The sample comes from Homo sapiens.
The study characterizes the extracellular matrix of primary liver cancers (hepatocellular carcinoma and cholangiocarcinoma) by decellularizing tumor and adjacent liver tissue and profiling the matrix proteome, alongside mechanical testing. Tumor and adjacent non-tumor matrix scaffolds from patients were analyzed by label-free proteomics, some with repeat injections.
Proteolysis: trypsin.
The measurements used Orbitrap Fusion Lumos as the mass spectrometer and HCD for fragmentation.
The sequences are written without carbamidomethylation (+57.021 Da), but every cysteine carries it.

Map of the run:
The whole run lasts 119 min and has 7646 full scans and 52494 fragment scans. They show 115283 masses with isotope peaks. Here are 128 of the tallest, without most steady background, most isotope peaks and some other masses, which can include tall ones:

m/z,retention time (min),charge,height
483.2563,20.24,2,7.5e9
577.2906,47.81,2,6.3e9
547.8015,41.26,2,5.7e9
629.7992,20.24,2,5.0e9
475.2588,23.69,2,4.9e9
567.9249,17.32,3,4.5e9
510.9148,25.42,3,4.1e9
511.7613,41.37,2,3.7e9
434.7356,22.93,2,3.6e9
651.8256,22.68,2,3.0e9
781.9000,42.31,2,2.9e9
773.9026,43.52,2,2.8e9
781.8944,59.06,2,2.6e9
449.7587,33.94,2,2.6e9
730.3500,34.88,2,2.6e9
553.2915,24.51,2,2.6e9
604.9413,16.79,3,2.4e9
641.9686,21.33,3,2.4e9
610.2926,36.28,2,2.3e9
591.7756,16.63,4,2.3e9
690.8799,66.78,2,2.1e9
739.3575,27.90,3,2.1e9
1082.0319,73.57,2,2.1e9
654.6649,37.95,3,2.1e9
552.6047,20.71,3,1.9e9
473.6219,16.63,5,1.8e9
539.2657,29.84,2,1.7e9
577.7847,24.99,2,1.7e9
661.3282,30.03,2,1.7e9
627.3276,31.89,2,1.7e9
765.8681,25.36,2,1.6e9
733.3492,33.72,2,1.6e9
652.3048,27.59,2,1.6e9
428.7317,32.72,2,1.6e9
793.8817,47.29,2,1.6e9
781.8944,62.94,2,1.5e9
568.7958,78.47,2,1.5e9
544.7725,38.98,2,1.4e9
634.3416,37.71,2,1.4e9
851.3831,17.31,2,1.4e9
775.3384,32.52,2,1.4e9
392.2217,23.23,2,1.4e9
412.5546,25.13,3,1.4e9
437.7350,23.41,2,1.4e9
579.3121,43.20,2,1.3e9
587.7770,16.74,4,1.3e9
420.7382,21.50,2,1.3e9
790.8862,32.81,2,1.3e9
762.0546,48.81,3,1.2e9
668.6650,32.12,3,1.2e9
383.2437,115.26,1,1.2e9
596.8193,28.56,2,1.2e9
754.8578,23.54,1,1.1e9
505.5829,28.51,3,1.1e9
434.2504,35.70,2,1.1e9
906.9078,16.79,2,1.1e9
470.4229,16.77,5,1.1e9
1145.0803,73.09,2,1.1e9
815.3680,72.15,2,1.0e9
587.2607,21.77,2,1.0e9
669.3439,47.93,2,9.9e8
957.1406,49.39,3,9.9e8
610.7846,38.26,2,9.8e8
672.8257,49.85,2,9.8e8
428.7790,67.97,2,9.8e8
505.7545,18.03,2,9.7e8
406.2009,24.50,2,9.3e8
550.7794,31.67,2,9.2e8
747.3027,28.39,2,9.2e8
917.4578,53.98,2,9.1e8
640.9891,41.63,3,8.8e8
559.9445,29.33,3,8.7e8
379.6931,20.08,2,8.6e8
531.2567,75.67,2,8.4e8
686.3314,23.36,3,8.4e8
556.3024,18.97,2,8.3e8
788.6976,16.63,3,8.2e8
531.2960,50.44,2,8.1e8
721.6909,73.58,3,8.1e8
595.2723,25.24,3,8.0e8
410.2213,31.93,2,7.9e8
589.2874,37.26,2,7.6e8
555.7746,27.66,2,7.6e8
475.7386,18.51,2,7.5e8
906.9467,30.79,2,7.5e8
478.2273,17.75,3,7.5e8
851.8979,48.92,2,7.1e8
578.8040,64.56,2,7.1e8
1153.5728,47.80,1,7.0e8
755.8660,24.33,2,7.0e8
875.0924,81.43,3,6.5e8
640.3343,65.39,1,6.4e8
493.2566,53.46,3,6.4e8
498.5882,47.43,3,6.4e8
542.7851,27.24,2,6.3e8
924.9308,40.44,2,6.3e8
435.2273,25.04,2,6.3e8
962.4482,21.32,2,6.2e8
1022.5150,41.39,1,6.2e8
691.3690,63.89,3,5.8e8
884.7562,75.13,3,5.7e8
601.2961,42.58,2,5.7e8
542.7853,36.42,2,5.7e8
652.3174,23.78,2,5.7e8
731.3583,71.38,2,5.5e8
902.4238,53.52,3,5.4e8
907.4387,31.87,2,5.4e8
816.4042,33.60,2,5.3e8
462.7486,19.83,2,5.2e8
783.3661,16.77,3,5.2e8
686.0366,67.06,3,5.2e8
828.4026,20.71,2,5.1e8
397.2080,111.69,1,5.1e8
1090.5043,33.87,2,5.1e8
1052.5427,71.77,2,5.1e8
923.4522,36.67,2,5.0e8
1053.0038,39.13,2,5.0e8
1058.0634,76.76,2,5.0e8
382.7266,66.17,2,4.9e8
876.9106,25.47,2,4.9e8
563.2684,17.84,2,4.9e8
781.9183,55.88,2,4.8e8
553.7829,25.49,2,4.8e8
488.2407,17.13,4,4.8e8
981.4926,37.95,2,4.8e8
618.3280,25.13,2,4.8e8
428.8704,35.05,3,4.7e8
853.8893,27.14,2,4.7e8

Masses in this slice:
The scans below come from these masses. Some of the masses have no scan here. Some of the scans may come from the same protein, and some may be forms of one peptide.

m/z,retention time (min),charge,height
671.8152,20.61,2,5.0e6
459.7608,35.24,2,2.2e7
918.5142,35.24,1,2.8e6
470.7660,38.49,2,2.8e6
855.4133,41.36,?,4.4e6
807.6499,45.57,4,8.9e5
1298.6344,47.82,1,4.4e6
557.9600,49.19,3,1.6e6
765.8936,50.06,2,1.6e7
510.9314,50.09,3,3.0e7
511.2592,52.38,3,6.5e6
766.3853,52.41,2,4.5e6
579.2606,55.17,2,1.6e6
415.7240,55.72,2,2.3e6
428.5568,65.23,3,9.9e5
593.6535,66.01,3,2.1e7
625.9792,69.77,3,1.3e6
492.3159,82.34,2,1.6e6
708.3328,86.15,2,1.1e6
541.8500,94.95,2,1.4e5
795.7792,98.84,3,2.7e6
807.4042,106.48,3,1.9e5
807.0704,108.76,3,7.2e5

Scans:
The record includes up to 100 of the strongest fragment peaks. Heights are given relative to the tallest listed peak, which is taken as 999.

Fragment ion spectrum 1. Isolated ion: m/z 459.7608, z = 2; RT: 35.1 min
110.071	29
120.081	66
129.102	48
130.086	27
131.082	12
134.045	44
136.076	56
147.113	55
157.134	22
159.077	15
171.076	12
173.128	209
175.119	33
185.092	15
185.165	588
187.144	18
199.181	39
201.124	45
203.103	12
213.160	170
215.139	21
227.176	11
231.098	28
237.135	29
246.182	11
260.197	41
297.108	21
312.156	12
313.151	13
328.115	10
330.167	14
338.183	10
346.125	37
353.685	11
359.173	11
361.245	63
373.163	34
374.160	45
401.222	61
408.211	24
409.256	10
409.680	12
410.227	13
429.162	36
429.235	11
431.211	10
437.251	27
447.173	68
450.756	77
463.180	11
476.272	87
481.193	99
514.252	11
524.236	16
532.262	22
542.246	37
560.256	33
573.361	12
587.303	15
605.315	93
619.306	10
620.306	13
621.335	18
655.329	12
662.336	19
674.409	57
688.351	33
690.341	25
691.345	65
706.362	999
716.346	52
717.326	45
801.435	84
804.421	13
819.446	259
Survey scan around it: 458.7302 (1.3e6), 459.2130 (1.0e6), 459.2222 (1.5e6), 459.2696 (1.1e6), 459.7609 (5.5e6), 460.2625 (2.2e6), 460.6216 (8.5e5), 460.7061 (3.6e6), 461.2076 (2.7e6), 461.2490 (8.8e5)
Peak labels:
- 147.113: y1+ +K
- 260.197: y2+ +L
- 361.245: y3+ +T
- 476.272: y4+ +D
- 605.315: y5+ +E
- 706.362: y6+ +T
- 353.685: y6++
- 819.446: y7+ +L
- 410.227: y7++
- 213.160: b2+ +VL
- 129.102: y1-H2O+
- 130.086: y1-NH3+
- 587.303: y5-H2O+
- 688.351: y6-H2O+
- 801.435: y7-H2O+
- 401.222: y7-H2O++
- 185.165: a2+
- 450.756: precursor-H2O++
- 187.144: LT-CO internal
- 203.103: TE-CO internal
- 215.139: LT internal
- 231.098: TE internal
- 312.156: DTL-H2O internal
- 328.115: TED-H2O internal
- 330.167: DTL internal
- 346.125: TED internal
- 447.173: TEDT internal
Plausible peptides:
1) VLTEDTLK (0.99)
Source protein: Collagen alpha-3(VI) chain (COL6A3, P12111)

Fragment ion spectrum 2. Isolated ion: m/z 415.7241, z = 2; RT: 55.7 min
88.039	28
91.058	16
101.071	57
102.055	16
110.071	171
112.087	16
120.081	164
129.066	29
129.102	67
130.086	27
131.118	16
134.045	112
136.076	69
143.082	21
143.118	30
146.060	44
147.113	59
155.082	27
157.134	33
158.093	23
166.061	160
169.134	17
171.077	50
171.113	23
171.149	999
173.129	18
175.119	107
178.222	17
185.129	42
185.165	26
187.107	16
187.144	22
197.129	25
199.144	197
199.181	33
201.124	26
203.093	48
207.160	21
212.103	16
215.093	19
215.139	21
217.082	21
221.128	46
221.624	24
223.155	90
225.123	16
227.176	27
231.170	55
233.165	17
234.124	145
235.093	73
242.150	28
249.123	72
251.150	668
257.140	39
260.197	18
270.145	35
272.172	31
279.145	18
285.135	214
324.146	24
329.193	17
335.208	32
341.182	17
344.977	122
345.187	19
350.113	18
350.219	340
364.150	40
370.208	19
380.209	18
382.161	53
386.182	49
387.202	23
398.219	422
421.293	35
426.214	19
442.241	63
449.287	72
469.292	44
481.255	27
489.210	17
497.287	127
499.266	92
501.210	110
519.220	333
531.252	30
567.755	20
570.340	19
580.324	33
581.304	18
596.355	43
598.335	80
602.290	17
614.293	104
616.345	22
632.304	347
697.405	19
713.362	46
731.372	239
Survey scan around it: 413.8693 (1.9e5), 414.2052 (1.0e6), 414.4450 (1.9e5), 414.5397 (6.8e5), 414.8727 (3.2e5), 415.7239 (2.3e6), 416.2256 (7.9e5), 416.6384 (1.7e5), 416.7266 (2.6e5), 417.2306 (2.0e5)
Peak labels:
- 134.045: y1+ +D
- 235.093: y2+ +T
- 382.161: y3+ +F
- 519.220: y4+ +H
- 632.304: y5+ +I
- 731.372: y6+ +V
- 199.144: b2+ +VV
- 449.287: b4+ +IH
- 596.355: b5+ +F
- 697.405: b6+ +T
- 217.082: y2-H2O+
- 364.150: y3-H2O+
- 501.210: y4-H2O+
- 614.293: y5-H2O+
- 713.362: y6-H2O+
- 171.149: a2+
- 421.293: a4+
- 221.128: FT-CO internal
- 223.155: IH-CO internal
- 249.123: FT internal
- 251.150: IH internal
- 257.140: HF-CO internal
- 285.135: HF internal
- 350.219: VIH internal
- 386.182: HFT internal
- 398.219: IHF internal
- 497.287: VIHF internal
- 499.266: IHFT internal
- 88.039: imm. D
- 110.071: imm. H
- 120.081: imm. F
Plausible peptides:
1) VVIHFTD (0.99)
Source protein: Collagen alpha-3(VI) chain (COL6A3, P12111)

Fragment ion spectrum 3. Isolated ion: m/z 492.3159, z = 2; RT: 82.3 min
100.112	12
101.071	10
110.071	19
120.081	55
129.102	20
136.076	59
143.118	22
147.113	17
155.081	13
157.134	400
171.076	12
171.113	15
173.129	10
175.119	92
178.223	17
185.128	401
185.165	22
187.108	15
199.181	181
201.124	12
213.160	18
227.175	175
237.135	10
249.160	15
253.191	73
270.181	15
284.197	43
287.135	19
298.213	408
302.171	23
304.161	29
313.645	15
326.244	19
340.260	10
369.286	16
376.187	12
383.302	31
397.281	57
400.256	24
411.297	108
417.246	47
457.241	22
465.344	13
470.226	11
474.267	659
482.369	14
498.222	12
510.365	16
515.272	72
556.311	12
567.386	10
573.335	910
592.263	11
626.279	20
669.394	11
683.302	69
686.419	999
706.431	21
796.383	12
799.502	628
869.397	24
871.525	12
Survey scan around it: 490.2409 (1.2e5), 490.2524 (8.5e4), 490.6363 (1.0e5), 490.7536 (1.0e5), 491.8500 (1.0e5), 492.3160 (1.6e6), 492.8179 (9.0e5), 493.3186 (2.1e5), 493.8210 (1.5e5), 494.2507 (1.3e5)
Peak labels:
- 175.119: y1+ +R
- 304.161: y2+ +E
- 417.246: y3+ +L
- 474.267: y4+ +G
- 573.335: y5+ +V
- 686.419: y6+ +L
- 799.502: y7+ +I
- 400.256: y7++
- 185.128: b2+ +AL
- 298.213: b3+ +I
- 411.297: b4+ +L
- 510.365: b5+ +V
- 567.386: b6+ +G
- 287.135: y2-NH3+
- 457.241: y4-NH3+
- 556.311: y5-NH3+
- 669.394: y6-NH3+
- 157.134: a2+
- 383.302: a4+
- 482.369: a5+
- 143.118: GL-CO internal
- 171.113: GL internal
- 185.165: LV-CO internal
- 199.181: LI-CO internal
- 213.160: LV internal
- 227.175: LI internal
- 270.181: LVG internal
- 326.244: ILV internal
- 340.260: LIL internal
Plausible peptides:
1) ALILVGLER (0.99)
Source protein: Collagen alpha-3(VI) chain (COL6A3, P12111)

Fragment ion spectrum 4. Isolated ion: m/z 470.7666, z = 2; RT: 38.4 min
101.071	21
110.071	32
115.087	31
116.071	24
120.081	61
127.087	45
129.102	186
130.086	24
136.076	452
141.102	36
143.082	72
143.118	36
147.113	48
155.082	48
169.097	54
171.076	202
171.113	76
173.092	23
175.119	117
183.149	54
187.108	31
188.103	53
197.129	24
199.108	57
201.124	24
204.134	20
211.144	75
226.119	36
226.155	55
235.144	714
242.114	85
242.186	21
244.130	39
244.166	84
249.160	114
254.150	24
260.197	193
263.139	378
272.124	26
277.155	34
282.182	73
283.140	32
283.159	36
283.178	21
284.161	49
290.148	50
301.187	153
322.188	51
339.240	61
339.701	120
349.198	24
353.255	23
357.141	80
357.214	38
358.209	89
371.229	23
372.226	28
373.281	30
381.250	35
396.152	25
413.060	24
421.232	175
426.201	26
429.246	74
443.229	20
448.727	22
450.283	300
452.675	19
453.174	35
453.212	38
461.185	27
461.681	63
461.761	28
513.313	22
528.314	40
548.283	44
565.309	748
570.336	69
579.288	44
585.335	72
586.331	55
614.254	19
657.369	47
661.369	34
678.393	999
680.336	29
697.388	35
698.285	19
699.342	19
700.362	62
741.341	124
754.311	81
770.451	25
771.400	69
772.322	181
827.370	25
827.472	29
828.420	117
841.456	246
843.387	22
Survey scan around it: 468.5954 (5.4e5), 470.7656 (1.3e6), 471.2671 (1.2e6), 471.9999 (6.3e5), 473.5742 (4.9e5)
Peak labels:
- 175.119: y1+ +R
- 322.188: y2+ +F
- 450.283: y3+ +K
- 565.309: y4+ +N[Deamidated]
- 283.159: y4++
- 678.393: y5+ +L
- 339.701: y5++
- 841.456: y6+ +Y
- 421.232: y6++
- 263.139: b2+ +VY
- 548.283: y4-NH3+
- 661.369: y5-NH3+
- 358.209: b3-H2O+
- 235.144: a2+
- 461.761: precursor-H2O++
- 244.130: N[Deamidated]K internal
- 249.160: YL-CO internal
- 277.155: YL internal
- 357.214: LN[Deamidated]K internal
- 120.081: imm. F
- 136.076: imm. Y
Plausible peptides:
1) VYLN[Deamidated]KFR (0.99)
Source protein: Collagen alpha-3(VI) chain (COL6A3, P12111)

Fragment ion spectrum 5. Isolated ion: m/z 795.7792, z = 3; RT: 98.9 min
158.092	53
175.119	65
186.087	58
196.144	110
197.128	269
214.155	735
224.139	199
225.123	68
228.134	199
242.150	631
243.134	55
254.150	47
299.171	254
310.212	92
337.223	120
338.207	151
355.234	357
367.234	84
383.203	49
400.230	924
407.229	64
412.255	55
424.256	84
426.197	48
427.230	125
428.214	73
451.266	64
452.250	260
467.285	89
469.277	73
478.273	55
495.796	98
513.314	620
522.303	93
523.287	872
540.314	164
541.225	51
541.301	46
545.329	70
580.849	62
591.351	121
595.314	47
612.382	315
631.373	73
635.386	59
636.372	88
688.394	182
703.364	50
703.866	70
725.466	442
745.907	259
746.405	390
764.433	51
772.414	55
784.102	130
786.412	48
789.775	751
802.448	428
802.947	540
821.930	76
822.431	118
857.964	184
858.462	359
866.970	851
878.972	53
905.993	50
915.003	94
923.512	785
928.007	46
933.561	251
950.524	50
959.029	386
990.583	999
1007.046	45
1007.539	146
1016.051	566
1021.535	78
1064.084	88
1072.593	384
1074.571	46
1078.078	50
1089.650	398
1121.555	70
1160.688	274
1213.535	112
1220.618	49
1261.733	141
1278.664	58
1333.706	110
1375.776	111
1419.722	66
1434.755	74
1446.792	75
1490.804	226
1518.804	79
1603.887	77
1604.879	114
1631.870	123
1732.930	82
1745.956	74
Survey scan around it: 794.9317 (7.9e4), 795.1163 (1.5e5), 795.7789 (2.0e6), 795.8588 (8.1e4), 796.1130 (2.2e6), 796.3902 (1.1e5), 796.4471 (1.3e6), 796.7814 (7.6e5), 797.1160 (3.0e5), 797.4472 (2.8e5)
Peak labels:
- 175.119: y1+ +R
- 400.230: y4+ +PAG
- 513.314: y5+ +L
- 612.382: y6+ +V
- 725.466: y7+ +L
- 933.561: y9+ +HA
- 467.285: y9++
- 990.583: y10+ +G
- 495.796: y10++
- 1089.650: y11+ +V
- 545.329: y11++
- 1160.688: y12+ +A
- 580.849: y12++
- 1261.733: y13+ +T
- 631.373: y13++
- 1375.776: y14+ +N
- 688.394: y14++
- 1490.804: y15+ +N[Deamidated]
- 745.907: y15++
- 1603.887: y16+ +I
- 802.448: y16++
- 1732.930: y17+ +Q[Deamidated]
- 866.970: y17++
- 923.512: y18++ +L
- 959.029: y19++ +A
- 1016.051: y20++ +N
- 1072.593: y21++ +I
- 242.150: b2+ +QL
- 355.234: b3+ +I
- 469.277: b4+ +N
- 540.314: b5+ +A
- 158.092: y1-NH3+
- 383.203: y4-NH3+
- 857.964: y17-H2O++
- 858.462: y17-NH3++
- 915.003: y18-NH3++
- 950.524: y19-NH3++
- 1007.046: y20-H2O++
- 1007.539: y20-NH3++
- 1064.084: y21-NH3++
- 224.139: b2-H2O+
- 225.123: b2-NH3+
- 337.223: b3-H2O+
- 338.207: b3-NH3+
- 451.266: b4-H2O+
- 452.250: b4-NH3+
- 522.303: b5-H2O+
- 523.287: b5-NH3+
- 635.386: b6-H2O+
- 636.372: b6-NH3+
- 764.433: b7-H2O+
- 1278.664: b12-H2O+
- 1434.755: b14-H2O+
- 786.412: b15-H2O++
- 821.930: b16-H2O++
- 878.972: b17-NH3++
- 928.007: b18-H2O++
- 214.155: a2+
- 789.775: precursor-H2O+++
- 186.087: NA internal
- 228.134: IN internal
- 243.134: LQ[Deamidated] internal
- 299.171: INA internal
- 310.212: VLP internal
- 412.255: LINA internal
- 428.214: NALQ[Deamidated] internal
- 746.405: y15++ 13C
- 802.947: y16++ 13C
- 822.431: b16-H2O++ 13C
- 1604.879: y16+ 13C
Plausible peptides:
1) QLINALQ[Deamidated]IN[Deamidated]NTAVGHALVLPAGR (0.98)
Source protein: Collagen alpha-3(VI) chain (COL6A3, P12111)

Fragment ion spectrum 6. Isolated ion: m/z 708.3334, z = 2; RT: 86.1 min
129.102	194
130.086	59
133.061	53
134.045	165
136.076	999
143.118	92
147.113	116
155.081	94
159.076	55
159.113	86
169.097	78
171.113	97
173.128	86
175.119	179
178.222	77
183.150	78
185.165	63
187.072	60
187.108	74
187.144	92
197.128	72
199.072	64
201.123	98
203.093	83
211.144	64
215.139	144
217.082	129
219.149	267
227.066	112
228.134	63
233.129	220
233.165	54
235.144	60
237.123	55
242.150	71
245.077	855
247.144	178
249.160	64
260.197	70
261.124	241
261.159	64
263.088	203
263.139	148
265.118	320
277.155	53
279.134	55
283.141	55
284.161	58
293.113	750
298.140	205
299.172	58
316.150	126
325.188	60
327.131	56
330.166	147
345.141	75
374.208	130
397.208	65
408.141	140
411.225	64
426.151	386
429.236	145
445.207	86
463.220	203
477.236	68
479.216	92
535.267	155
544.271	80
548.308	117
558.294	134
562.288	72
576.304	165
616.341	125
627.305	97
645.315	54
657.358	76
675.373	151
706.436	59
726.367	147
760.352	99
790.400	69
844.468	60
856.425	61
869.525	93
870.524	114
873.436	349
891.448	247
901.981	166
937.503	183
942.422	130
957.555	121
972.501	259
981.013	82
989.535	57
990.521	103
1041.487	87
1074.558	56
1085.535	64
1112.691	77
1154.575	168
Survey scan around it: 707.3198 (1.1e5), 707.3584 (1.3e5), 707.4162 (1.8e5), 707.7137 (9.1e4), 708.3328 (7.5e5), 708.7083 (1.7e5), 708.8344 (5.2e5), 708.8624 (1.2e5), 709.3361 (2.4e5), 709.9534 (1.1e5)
Peak labels:
- 134.045: y1+ +D
- 263.088: y2+ +E
- 426.151: y3+ +Y
- 247.144: b2+ +FV
- 463.220: b4+ +SE
- 576.304: b5+ +I
- 675.373: b6+ +V
- 790.400: b7+ +D
- 891.448: b8+ +T
- 990.521: b9+ +V
- 245.077: y2-H2O+
- 408.141: y3-H2O+
- 445.207: b4-H2O+
- 558.294: b5-H2O+
- 657.358: b6-H2O+
- 873.436: b8-H2O+
- 972.501: b9-H2O+
- 219.149: a2+
- 548.308: a5+
- 298.140: VSE-H2O internal
- 316.150: VSE internal
- 330.166: SEI internal
- 429.236: VSEI internal
- 479.216: DTVY internal
- 136.076: imm. Y
Plausible peptides:
1) FVSEIVDTVYED (0.99)
Source protein: Collagen alpha-3(VI) chain (COL6A3, P12111)

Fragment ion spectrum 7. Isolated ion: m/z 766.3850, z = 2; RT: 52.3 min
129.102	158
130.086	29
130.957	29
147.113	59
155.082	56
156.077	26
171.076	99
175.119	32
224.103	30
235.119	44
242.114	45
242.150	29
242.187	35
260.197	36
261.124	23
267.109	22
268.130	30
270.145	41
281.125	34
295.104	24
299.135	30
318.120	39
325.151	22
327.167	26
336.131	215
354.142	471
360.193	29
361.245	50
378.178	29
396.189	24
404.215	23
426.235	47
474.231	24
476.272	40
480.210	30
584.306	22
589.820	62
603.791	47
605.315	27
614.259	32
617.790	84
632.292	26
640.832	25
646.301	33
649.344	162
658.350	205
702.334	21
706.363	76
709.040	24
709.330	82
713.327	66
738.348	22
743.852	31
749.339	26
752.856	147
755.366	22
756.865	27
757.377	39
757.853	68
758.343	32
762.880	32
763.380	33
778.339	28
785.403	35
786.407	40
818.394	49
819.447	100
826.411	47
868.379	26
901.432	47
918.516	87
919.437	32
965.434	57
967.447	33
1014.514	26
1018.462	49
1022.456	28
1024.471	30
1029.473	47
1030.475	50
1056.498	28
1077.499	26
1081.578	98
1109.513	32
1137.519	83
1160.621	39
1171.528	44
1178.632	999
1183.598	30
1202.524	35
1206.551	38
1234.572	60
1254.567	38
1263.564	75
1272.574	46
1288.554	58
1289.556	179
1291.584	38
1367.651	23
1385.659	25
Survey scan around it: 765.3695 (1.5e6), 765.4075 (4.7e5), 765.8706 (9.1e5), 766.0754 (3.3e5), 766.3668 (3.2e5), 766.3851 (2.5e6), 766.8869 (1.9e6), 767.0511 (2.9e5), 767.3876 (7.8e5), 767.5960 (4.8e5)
Compared with scan 1, the neutral mass is about 613.25 Da heavier. The peaks in common include scan 1's y1+, y2+, y3+, y4+, y5+, y6+ and y7+. Moved by the same mass: that scan's b2+ to 826.411 (b7+ here).
Peak labels:
- 147.113: y1+ +K
- 260.197: y2+ +L
- 361.245: y3+ +T
- 476.272: y4+ +D
- 605.315: y5+ +E
- 706.363: y6+ +T
- 819.447: y7+ +L
- 918.516: y8+ +V
- 1081.578: y9+ +Y
- 1178.632: y10+ +P
- 589.820: y10++
- 658.350: y11++ +H
- 354.142: b3+ +SQ[Deamidated]H
- 614.259: b5+ +PY
- 713.327: b6+ +V
- 826.411: b7+ +L
- 1056.498: b9+ +TE
- 1171.528: b10+ +D
- 1272.574: b11+ +T
- 1385.659: b12+ +L
- 129.102: y1-H2O+
- 130.086: y1-NH3+
- 242.187: y2-H2O+
- 1160.621: y10-H2O+
- 649.344: y11-H2O++
- 336.131: b3-H2O+
- 1254.567: b11-H2O+
- 1367.651: b12-H2O+
- 757.377: precursor-H2O++
- 235.119: HP internal
- 261.124: PY internal
- 267.109: Q[Deamidated]H internal
- 360.193: PYV internal
Plausible peptides:
1) SQ[Deamidated]HPYVLTEDTLK (0.98)
Source protein: Collagen alpha-3(VI) chain (COL6A3, P12111)

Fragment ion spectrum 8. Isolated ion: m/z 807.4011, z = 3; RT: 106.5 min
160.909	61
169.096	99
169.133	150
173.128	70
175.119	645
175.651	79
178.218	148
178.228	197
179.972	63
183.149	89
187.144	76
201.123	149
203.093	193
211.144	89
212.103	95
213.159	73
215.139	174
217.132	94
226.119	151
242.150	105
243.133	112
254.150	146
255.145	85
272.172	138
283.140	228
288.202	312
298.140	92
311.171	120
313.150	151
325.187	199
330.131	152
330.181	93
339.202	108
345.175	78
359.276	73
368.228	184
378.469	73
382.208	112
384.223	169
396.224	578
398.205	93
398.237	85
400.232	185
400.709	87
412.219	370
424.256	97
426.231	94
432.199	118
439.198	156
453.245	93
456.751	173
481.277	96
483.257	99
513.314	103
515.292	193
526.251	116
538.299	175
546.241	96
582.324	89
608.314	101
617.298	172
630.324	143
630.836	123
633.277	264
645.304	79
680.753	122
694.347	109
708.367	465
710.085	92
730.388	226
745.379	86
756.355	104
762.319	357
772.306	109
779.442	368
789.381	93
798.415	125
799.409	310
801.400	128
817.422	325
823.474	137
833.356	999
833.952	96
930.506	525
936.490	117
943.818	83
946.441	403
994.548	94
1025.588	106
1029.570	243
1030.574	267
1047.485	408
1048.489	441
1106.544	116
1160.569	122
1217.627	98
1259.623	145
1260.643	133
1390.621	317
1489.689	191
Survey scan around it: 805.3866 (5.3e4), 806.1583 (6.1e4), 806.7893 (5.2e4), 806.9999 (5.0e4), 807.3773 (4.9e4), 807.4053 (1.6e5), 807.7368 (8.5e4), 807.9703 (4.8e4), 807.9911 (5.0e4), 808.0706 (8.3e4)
Peak labels:
- 175.119: y1+ +R
- 272.172: y2+ +P
- 432.199: y3+ +C
- 546.241: y4+ +N
- 633.277: y5+ +S
- 762.319: y6+ +E
- 833.356: y7+ +A
- 946.441: y8+ +I
- 1047.485: y9+ +T
- 1160.569: y10+ +L
- 1390.621: y12+ +N[Deamidated]D
- 1489.689: y13+ +V
- 617.298: b5+
- 730.388: b6+ +L
- 817.422: b7+ +S
- 930.506: b8+ +I
- 1029.570: b9+ +V
- 515.292: b9++
- 1259.623: b11+ +N[Deamidated]D
- 630.324: b11++
- 255.145: y2-NH3+
- 799.409: b7-H2O+
- 456.751: b8-H2O++
- 801.400: precursor-NH3+++
- 330.131: VN[Deamidated]D internal
- 1030.574: b9+ 13C
- 1048.489: y9+ 13C
Plausible peptides:
1) M[Oxidation]RDVVLSIVN[Deamidated]DLTIAESNCPR isolated at M+1 (0.90)
Source protein: Collagen alpha-3(VI) chain (COL6A3, P12111)

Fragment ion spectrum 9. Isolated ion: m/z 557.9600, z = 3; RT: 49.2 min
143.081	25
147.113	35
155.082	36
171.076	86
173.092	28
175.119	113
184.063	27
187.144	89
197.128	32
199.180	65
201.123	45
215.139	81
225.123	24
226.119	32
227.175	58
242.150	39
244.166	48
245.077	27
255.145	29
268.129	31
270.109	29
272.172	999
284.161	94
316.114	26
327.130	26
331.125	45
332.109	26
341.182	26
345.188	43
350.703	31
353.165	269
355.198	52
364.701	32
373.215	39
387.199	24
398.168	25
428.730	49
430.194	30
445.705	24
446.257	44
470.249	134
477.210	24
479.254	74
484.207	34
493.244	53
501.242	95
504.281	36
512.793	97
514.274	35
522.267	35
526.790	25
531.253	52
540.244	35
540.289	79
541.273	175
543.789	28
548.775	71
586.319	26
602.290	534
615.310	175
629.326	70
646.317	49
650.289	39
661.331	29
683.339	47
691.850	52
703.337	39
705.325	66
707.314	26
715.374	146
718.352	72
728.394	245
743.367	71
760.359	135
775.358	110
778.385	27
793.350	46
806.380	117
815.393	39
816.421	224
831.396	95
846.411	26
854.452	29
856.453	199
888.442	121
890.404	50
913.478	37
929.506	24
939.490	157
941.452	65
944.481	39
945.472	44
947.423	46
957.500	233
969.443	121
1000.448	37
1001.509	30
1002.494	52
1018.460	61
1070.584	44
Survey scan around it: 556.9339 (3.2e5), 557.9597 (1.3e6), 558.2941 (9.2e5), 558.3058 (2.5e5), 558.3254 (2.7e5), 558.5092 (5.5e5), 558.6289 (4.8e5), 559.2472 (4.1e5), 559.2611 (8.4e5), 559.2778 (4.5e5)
Peak labels:
- 175.119: y1+ +R
- 272.172: y2+ +P
- 387.199: y3+ +D
- 501.242: y4+ +N
- 602.290: y5+ +T
- 715.374: y6+ +I
- 816.421: y7+ +T
- 944.481: y8+ +Q
- 615.310: b5+
- 728.394: b6+ +L
- 364.701: b6++
- 856.453: b7+ +Q
- 428.730: b7++
- 957.500: b8+ +T
- 479.254: b8++
- 1070.584: b9+ +I
- 586.319: b10++ +T
- 255.145: y2-NH3+
- 939.490: b8-H2O+
- 470.249: b8-H2O++
- 526.790: b9-H2O++
- 691.850: b12-H2O++
- 201.123: a2+
- 929.506: a8+
- 187.144: TI-CO internal
- 197.128: TI-H2O internal
- 215.139: TI internal
- 242.150: LQ internal
- 327.130: NDP internal
- 331.125: TND internal
Plausible peptides:
1) IDRTELQTITNDPR (0.99)
Source protein: Collagen alpha-3(VI) chain (COL6A3, P12111)

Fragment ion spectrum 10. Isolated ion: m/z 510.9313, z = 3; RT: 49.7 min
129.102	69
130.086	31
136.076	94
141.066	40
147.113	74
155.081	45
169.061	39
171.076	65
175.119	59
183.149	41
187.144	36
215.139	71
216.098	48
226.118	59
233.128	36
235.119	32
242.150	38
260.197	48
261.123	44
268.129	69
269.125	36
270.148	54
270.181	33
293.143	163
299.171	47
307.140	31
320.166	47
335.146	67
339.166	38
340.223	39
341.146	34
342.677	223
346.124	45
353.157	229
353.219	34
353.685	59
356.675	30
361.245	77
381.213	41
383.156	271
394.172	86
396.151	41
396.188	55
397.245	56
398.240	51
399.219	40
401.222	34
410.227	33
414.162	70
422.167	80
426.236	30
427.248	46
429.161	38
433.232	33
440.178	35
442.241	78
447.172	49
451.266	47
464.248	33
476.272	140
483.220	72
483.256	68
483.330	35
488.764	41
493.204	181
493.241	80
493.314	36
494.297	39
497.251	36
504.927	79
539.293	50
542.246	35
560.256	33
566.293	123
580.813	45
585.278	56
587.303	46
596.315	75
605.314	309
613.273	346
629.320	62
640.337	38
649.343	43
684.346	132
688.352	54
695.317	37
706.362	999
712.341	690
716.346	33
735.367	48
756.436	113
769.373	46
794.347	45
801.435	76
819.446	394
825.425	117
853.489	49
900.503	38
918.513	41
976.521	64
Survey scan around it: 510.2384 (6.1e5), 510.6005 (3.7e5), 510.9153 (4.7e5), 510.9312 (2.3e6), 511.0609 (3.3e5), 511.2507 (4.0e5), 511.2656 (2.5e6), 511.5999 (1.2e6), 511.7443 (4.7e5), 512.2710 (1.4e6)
Relative to scan 7, this peptide measures about 0.98 Da lighter. The peaks in common include scan 7's y1+, y2+, y3+, y4+, y5+, y6+, y7+ and y8+. Moved by the same mass: scan 7's b3+ to 353.157, b5+ to 613.273, b6+ to 712.341, b7+ to 825.425.
Peak labels:
- 147.113: y1+ +K
- 260.197: y2+ +L
- 361.245: y3+ +T
- 476.272: y4+ +D
- 605.314: y5+ +E
- 706.362: y6+ +T
- 353.685: y6++
- 819.446: y7+ +L
- 410.227: y7++
- 918.513: y8+ +V
- 216.098: b2+ +SQ
- 353.157: b3+ +H
- 613.273: b5+ +PY
- 307.140: b5++
- 712.341: b6+ +V
- 356.675: b6++
- 825.425: b7+ +L
- 129.102: y1-H2O+
- 130.086: y1-NH3+
- 587.303: y5-H2O+
- 688.352: y6-H2O+
- 801.435: y7-H2O+
- 401.222: y7-H2O++
- 900.503: y8-H2O+
- 580.813: y10-H2O++
- 649.343: y11-H2O++
- 335.146: b3-H2O+
- 695.317: b6-NH3+
- 585.278: a5+
- 684.346: a6+
- 504.927: precursor-H2O+++
- 187.144: LT-CO internal
- 215.139: LT internal
- 233.128: PY-CO internal
- 235.119: HP internal
- 261.123: PY internal
- 346.124: TED internal
- 447.172: TEDT internal
- 497.251: HPYV internal
- 136.076: imm. Y
Plausible peptides:
1) SQHPYVLTEDTLK (0.99)
Source protein: Collagen alpha-3(VI) chain (COL6A3, P12111)

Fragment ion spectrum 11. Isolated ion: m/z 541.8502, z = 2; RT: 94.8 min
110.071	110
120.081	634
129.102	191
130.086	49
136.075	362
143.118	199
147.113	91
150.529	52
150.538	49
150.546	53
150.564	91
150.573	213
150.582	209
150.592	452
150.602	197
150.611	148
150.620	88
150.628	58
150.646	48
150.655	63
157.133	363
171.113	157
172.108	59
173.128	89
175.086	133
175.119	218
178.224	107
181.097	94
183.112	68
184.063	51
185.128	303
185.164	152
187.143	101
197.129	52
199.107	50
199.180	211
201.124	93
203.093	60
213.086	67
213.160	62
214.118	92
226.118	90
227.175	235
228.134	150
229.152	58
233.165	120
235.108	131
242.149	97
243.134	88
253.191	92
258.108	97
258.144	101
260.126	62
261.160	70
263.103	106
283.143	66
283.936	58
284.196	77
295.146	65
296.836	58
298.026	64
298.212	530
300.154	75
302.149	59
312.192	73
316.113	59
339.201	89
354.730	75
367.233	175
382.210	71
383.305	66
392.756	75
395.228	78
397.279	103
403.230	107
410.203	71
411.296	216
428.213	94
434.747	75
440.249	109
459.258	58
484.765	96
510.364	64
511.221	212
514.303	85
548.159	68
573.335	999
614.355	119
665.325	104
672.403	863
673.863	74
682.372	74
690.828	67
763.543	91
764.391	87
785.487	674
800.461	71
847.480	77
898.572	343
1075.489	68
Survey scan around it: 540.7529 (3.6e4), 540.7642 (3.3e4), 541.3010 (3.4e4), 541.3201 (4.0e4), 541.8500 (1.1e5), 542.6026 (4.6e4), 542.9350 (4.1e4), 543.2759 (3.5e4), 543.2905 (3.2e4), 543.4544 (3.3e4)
Relative to scan 3, this peptide measures about 99.07 Da heavier. Recurring here: that scan's b2+, b3+, b4+ and b5+. Moved by the same mass: scan 3's y2+ to 403.230 (y3+ here), y4+ to 573.335 (y5+ here), y5+ to 672.403 (y6+ here), y6+ to 785.487 (y7+ here), y7+ to 898.572 (y8+ here).
Peak labels:
- 403.230: y3+ +ERV
- 573.335: y5+ +GL
- 672.403: y6+ +V
- 785.487: y7+ +L
- 898.572: y8+ +I
- 185.128: b2+ +AL
- 298.212: b3+ +I
- 411.296: b4+ +L
- 510.364: b5+ +V
- 157.133: a2+
- 300.154: GLE internal
Plausible peptides:
1) ALILVGLERV (0.99)
Source protein: Collagen alpha-3(VI) chain (COL6A3, P12111)

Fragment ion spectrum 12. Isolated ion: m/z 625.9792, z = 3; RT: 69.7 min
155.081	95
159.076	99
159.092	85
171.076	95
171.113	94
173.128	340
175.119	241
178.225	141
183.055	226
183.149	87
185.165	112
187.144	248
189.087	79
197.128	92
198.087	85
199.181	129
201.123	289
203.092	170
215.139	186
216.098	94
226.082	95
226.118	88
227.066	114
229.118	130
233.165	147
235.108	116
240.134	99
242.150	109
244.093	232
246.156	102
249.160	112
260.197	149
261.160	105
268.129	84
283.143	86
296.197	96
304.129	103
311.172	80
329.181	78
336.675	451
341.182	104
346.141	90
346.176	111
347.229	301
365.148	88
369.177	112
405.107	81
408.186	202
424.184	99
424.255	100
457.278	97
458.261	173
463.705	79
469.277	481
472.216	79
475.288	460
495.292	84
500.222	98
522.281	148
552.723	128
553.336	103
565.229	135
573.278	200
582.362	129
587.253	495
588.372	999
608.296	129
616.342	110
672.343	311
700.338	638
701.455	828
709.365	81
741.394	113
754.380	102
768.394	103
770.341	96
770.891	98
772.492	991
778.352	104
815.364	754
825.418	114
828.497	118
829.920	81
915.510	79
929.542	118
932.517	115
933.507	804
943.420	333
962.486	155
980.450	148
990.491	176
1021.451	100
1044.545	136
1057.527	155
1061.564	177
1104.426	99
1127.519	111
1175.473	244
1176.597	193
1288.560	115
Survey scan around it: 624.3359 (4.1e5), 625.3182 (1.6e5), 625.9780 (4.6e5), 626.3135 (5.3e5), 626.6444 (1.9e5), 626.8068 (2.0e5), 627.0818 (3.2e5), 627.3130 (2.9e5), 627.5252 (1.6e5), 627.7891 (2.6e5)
Peak labels:
- 260.197: y2+ +IK
- 347.229: y3+ +S
- 475.288: y4+ +Q
- 588.372: y5+ +I
- 701.455: y6+ +L
- 772.492: y7+ +A
- 932.517: y8+ +C
- 1061.564: y9+ +Q[Deamidated]
- 1176.597: y10+ +D
- 500.222: b5+
- 587.253: b6+ +S
- 700.338: b7+ +I
- 815.364: b8+ +D
- 408.186: b8++
- 552.723: b10++ +Q[Deamidated]C
- 1175.473: b11+ +A
- 1288.560: b12+ +L
- 457.278: y4-H2O+
- 458.261: y4-NH3+
- 1044.545: y9-NH3+
- 522.281: y9-H2O++
- 463.705: b9-H2O++
- 672.343: a7+
- 173.128: SI-CO internal
- 198.087: QS-H2O internal
- 201.123: SI internal
- 216.098: QS internal
- 229.118: ID internal
- 242.150: IQ internal
- 311.172: IQS-H2O internal
- 329.181: IQS internal
- 405.107: DQ[Deamidated]C internal
Plausible peptides:
1) GNRGDSIDQ[Deamidated]CALIQSIK (0.90)
Source protein: Collagen alpha-3(VI) chain (COL6A3, P12111)

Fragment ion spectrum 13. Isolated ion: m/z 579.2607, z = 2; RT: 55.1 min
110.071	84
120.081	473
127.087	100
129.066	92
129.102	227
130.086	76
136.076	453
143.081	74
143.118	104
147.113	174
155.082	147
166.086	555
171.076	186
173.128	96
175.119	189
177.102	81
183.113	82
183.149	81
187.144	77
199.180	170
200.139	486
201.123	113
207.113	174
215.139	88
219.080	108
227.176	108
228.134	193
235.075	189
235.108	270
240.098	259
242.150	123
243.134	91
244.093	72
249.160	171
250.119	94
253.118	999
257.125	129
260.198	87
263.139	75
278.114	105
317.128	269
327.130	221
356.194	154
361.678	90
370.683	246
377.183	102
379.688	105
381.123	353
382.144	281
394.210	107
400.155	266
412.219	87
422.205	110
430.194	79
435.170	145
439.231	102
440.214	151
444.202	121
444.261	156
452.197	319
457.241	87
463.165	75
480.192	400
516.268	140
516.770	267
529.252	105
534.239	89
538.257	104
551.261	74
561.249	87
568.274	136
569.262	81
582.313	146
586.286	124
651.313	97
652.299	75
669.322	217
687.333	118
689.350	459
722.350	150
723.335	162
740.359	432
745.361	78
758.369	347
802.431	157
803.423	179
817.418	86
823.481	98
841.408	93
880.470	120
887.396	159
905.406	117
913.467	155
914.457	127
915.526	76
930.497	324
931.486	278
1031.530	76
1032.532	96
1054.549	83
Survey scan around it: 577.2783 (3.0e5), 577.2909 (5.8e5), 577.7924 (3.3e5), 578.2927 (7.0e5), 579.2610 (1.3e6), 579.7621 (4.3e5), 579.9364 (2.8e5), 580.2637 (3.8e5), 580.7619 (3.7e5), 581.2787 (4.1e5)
Peak labels:
- 166.086: y1+ +F
- 253.118: y2+ +S
- 400.155: y3+ +M[Oxidation]
- 257.125: b2+ +QQ
- 457.241: b4+ +SL
- 586.286: b5+ +E
- 687.333: b6+ +T
- 758.369: b7+ +A
- 905.406: b8+ +M[Oxidation]
- 235.108: y2-H2O+
- 382.144: y3-H2O+
- 240.098: b2-NH3+
- 327.130: b3-NH3+
- 439.231: b4-H2O+
- 440.214: b4-NH3+
- 568.274: b5-H2O+
- 569.262: b5-NH3+
- 669.322: b6-H2O+
- 740.359: b7-H2O+
- 841.408: b8-CH4SO+
- 887.396: b8-H2O+
- 120.081: imm. F
Plausible peptides:
1) QQSLETAM[Oxidation]SF (0.99)
Source protein: Collagen alpha-3(VI) chain (COL6A3, P12111)

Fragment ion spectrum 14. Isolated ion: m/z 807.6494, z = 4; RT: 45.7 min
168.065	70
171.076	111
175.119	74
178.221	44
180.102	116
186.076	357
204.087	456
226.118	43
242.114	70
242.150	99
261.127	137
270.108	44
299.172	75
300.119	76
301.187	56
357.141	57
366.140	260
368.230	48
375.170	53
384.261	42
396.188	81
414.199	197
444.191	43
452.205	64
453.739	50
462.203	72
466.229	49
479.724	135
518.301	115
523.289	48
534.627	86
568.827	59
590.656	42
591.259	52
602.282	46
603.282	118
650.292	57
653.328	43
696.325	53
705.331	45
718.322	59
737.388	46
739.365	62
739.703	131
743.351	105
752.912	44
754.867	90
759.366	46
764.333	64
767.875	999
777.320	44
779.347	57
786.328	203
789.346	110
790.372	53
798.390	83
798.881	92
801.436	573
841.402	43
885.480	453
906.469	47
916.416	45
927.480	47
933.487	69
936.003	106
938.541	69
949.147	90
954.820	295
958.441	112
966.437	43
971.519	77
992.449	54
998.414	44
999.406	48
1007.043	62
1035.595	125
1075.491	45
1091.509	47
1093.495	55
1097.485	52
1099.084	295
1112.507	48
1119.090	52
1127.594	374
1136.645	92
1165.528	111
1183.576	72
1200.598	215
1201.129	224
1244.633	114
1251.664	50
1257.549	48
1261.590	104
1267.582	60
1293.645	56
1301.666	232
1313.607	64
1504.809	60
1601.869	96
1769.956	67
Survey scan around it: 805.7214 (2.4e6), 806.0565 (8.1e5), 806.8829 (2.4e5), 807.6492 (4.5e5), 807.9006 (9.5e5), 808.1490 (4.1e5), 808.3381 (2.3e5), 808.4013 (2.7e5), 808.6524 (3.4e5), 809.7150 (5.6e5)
Peak labels:
- 938.541: y8+
- 1035.595: y9+ +P
- 518.301: y9++
- 1136.645: y10+ +T
- 568.827: y10++
- 1251.664: y11+ +D
- 1504.809: y14+ +PGV
- 752.912: y14++
- 1601.869: y15+ +P
- 801.436: y15++
- 534.627: y15+++
- 1769.956: y17+ +PA
- 885.480: y17++
- 590.656: y17+++
- 936.003: y18++ +T
- 971.519: y19++ +A
- 1007.043: y20++ +A
- 1099.084: y22++ +PS
- 1127.594: y23++ +G
- 1201.129: y24++ +F
- 1301.666: y26++ +NS
- 261.127: b2+ +IM[Oxidation]
- 375.170: b3+ +N
- 462.203: b4+ +S
- 992.449: b10+
- 1093.495: b11+ +T
- 1261.590: b13+ +PA
- 242.150: y4-H2O++
- 1119.090: y23-NH3++
- 444.191: b4-H2O+
- 591.259: b5-H2O+
- 1075.491: b11-H2O+
- 168.065: HexNAc-2H2O
- 186.076: HexNAc-H2O
- 204.087: HexNAc
- 366.140: HexHexNAc
- 954.820: Y0+++
- 242.114: GPS internal
- 466.229: PPGVD internal
Plausible peptides:
1) IM[Oxidation]NSFGPSAATPAPPGVDTPPPSRPEKK plus O-linked sugar of composition HexNAc1Hex1 (+365.132 Da), site not determined (0.90)
Source protein: Collagen alpha-3(VI) chain (COL6A3, P12111)

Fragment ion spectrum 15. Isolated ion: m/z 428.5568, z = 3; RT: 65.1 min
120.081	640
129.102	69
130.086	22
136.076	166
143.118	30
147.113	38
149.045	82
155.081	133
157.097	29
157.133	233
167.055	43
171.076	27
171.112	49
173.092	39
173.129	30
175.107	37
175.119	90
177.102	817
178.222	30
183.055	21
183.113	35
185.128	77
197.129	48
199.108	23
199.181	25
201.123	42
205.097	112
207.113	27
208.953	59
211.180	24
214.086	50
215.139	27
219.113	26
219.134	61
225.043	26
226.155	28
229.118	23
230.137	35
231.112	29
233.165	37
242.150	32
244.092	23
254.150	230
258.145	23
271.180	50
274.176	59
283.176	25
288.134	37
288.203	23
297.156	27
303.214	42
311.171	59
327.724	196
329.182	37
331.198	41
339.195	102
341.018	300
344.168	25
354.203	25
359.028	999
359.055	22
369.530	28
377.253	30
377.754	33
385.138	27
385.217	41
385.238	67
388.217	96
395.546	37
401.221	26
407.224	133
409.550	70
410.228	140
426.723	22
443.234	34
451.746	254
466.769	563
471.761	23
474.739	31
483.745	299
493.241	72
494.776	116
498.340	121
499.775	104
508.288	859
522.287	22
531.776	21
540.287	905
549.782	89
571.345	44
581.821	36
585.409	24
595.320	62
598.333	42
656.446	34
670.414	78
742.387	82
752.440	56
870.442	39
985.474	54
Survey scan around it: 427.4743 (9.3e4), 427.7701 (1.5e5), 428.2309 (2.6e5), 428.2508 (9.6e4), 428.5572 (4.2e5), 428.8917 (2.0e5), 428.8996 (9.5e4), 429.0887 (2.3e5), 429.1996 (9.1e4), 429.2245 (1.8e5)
Peak labels:
- 288.203: y2+ +RL
- 498.340: y4+ +PL
- 327.724: y5++ +R
- 385.238: y6++ +D
- 466.769: y7++ +Y
- 540.287: y8++ +M[Oxidation]
- 409.550: y9+++ +F
- 205.097: b2+ +GF
- 752.440: y6-NH3+
- 508.288: y8-CH4SO++
- 531.776: y8-NH3++
- 288.134: b3-CH4SO+
- 177.102: a2+
- 407.224: precursor-CH4SO+++
- 120.081: imm. F
- 136.076: imm. Y
Plausible peptides:
1) GFM[Oxidation]YDRPLRL (0.99)
Source protein: Collagen alpha-3(VI) chain (COL6A3, P12111)

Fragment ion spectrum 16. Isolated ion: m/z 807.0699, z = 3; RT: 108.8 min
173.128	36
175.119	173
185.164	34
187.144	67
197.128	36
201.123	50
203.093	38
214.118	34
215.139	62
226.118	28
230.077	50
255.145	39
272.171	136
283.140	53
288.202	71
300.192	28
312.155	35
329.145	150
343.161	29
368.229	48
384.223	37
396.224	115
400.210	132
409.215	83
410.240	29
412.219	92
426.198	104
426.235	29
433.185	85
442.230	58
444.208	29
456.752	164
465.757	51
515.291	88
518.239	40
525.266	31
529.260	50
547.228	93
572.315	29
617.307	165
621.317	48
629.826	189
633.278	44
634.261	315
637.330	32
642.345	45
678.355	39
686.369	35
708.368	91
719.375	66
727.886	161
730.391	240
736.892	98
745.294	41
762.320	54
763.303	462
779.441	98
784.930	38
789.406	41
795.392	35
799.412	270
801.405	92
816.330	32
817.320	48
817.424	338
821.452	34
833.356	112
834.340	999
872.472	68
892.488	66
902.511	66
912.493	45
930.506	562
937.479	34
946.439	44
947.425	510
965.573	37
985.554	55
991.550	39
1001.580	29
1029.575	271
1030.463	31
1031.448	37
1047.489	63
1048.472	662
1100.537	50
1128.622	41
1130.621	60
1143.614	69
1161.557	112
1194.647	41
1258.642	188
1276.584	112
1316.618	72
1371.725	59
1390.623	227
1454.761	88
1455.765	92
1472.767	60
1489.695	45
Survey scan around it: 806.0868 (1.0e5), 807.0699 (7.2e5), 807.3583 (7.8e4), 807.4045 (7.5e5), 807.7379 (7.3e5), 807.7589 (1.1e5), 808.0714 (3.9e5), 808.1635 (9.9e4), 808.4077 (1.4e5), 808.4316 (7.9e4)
Peak labels:
- 175.119: y1+ +R
- 272.171: y2+ +P
- 547.228: y4+ +N[Deamidated]C
- 634.261: y5+ +S
- 763.303: y6+ +E
- 834.340: y7+ +A
- 947.425: y8+ +I
- 1048.472: y9+ +T
- 1161.557: y10+ +L
- 1276.584: y11+ +D
- 1390.623: y12+ +N
- 1489.695: y13+ +V
- 518.239: b4+
- 617.307: b5+ +V
- 730.391: b6+ +L
- 817.424: b7+ +S
- 409.215: b7++
- 930.506: b8+ +I
- 465.757: b8++
- 1029.575: b9+ +V
- 515.291: b9++
- 1143.614: b10+ +N
- 572.315: b10++
- 1258.642: b11+ +D
- 629.826: b11++
- 1371.725: b12+ +L
- 686.369: b12++
- 1472.767: b13+ +T
- 736.892: b13++
- 255.145: y2-NH3+
- 745.294: y6-H2O+
- 816.330: y7-H2O+
- 817.320: y7-NH3+
- 1030.463: y9-H2O+
- 1031.448: y9-NH3+
- 799.412: b7-H2O+
- 400.210: b7-H2O++
- 912.493: b8-H2O+
- 456.752: b8-H2O++
- 965.573: b9-CH4SO+
- 1194.647: b11-CH4SO+
- 621.317: b11-NH3++
- 1454.761: b13-H2O+
- 727.886: b13-H2O++
- 902.511: a8+
- 1001.580: a9+
- 173.128: LS-CO internal
- 187.144: LT-CO internal
- 197.128: LT-H2O internal
- 201.123: LS internal
- 214.118: VN internal
- 215.139: LT internal
- 230.077: ND internal
- 300.192: VLS internal
- 329.145: VND internal
- 343.161: NDL internal
- 442.230: IVND internal
- 444.208: NDLT internal
- 1455.765: b13-H2O+ 13C
Plausible peptides:
1) M[Oxidation]RDVVLSIVNDLTIAESN[Deamidated]CPR (0.98)
Source protein: Collagen alpha-3(VI) chain (COL6A3, P12111)

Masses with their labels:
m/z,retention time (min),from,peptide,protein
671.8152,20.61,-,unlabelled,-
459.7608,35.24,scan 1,VLTEDTLK,COL6A3
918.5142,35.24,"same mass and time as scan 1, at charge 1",VLTEDTLK,COL6A3
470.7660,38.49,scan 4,VYLN[Deamidated]KFR,COL6A3
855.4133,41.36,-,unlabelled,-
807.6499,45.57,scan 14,"IM[Oxidation]NSFGPSAATPAPPGVDTPPPSRPEKK plus O-linked sugar of composition HexNAc1Hex1 (+365.132 Da), site not determined",COL6A3
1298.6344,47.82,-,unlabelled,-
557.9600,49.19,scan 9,IDRTELQTITNDPR,COL6A3
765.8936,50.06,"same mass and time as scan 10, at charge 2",SQHPYVLTEDTLK,COL6A3
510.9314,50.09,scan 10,SQHPYVLTEDTLK,COL6A3
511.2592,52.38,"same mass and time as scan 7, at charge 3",SQ[Deamidated]HPYVLTEDTLK,COL6A3
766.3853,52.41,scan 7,SQ[Deamidated]HPYVLTEDTLK,COL6A3
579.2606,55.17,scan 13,QQSLETAM[Oxidation]SF,COL6A3
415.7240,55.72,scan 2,VVIHFTD,COL6A3
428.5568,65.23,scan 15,GFM[Oxidation]YDRPLRL,COL6A3
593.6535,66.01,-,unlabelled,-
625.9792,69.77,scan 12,GNRGDSIDQ[Deamidated]CALIQSIK,COL6A3
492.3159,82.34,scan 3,ALILVGLER,COL6A3
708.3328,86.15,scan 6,FVSEIVDTVYED,COL6A3
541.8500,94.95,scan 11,ALILVGLERV,COL6A3
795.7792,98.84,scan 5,QLINALQ[Deamidated]IN[Deamidated]NTAVGHALVLPAGR,COL6A3
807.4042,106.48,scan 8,M[Oxidation]RDVVLSIVN[Deamidated]DLTIAESNCPR isolated at M+1,COL6A3
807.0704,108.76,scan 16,M[Oxidation]RDVVLSIVNDLTIAESN[Deamidated]CPR,COL6A3

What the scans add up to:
- Scans 1, 2, 3, 4, 5, 6, 7, 8, 9, 10, 11, 12, 13, 14, 15 and 16: 14 peptides of Collagen alpha-3(VI) chain (COL6A3, P12111). These scans cover residues 1578-1591, 1609-1636, 1661-1672, 1919-1938, 1947-1953, 1976-1985, 1999-2008, 2368-2384, 2421-2441, 2484-2493 and 2550-2572 of its 3177 residues.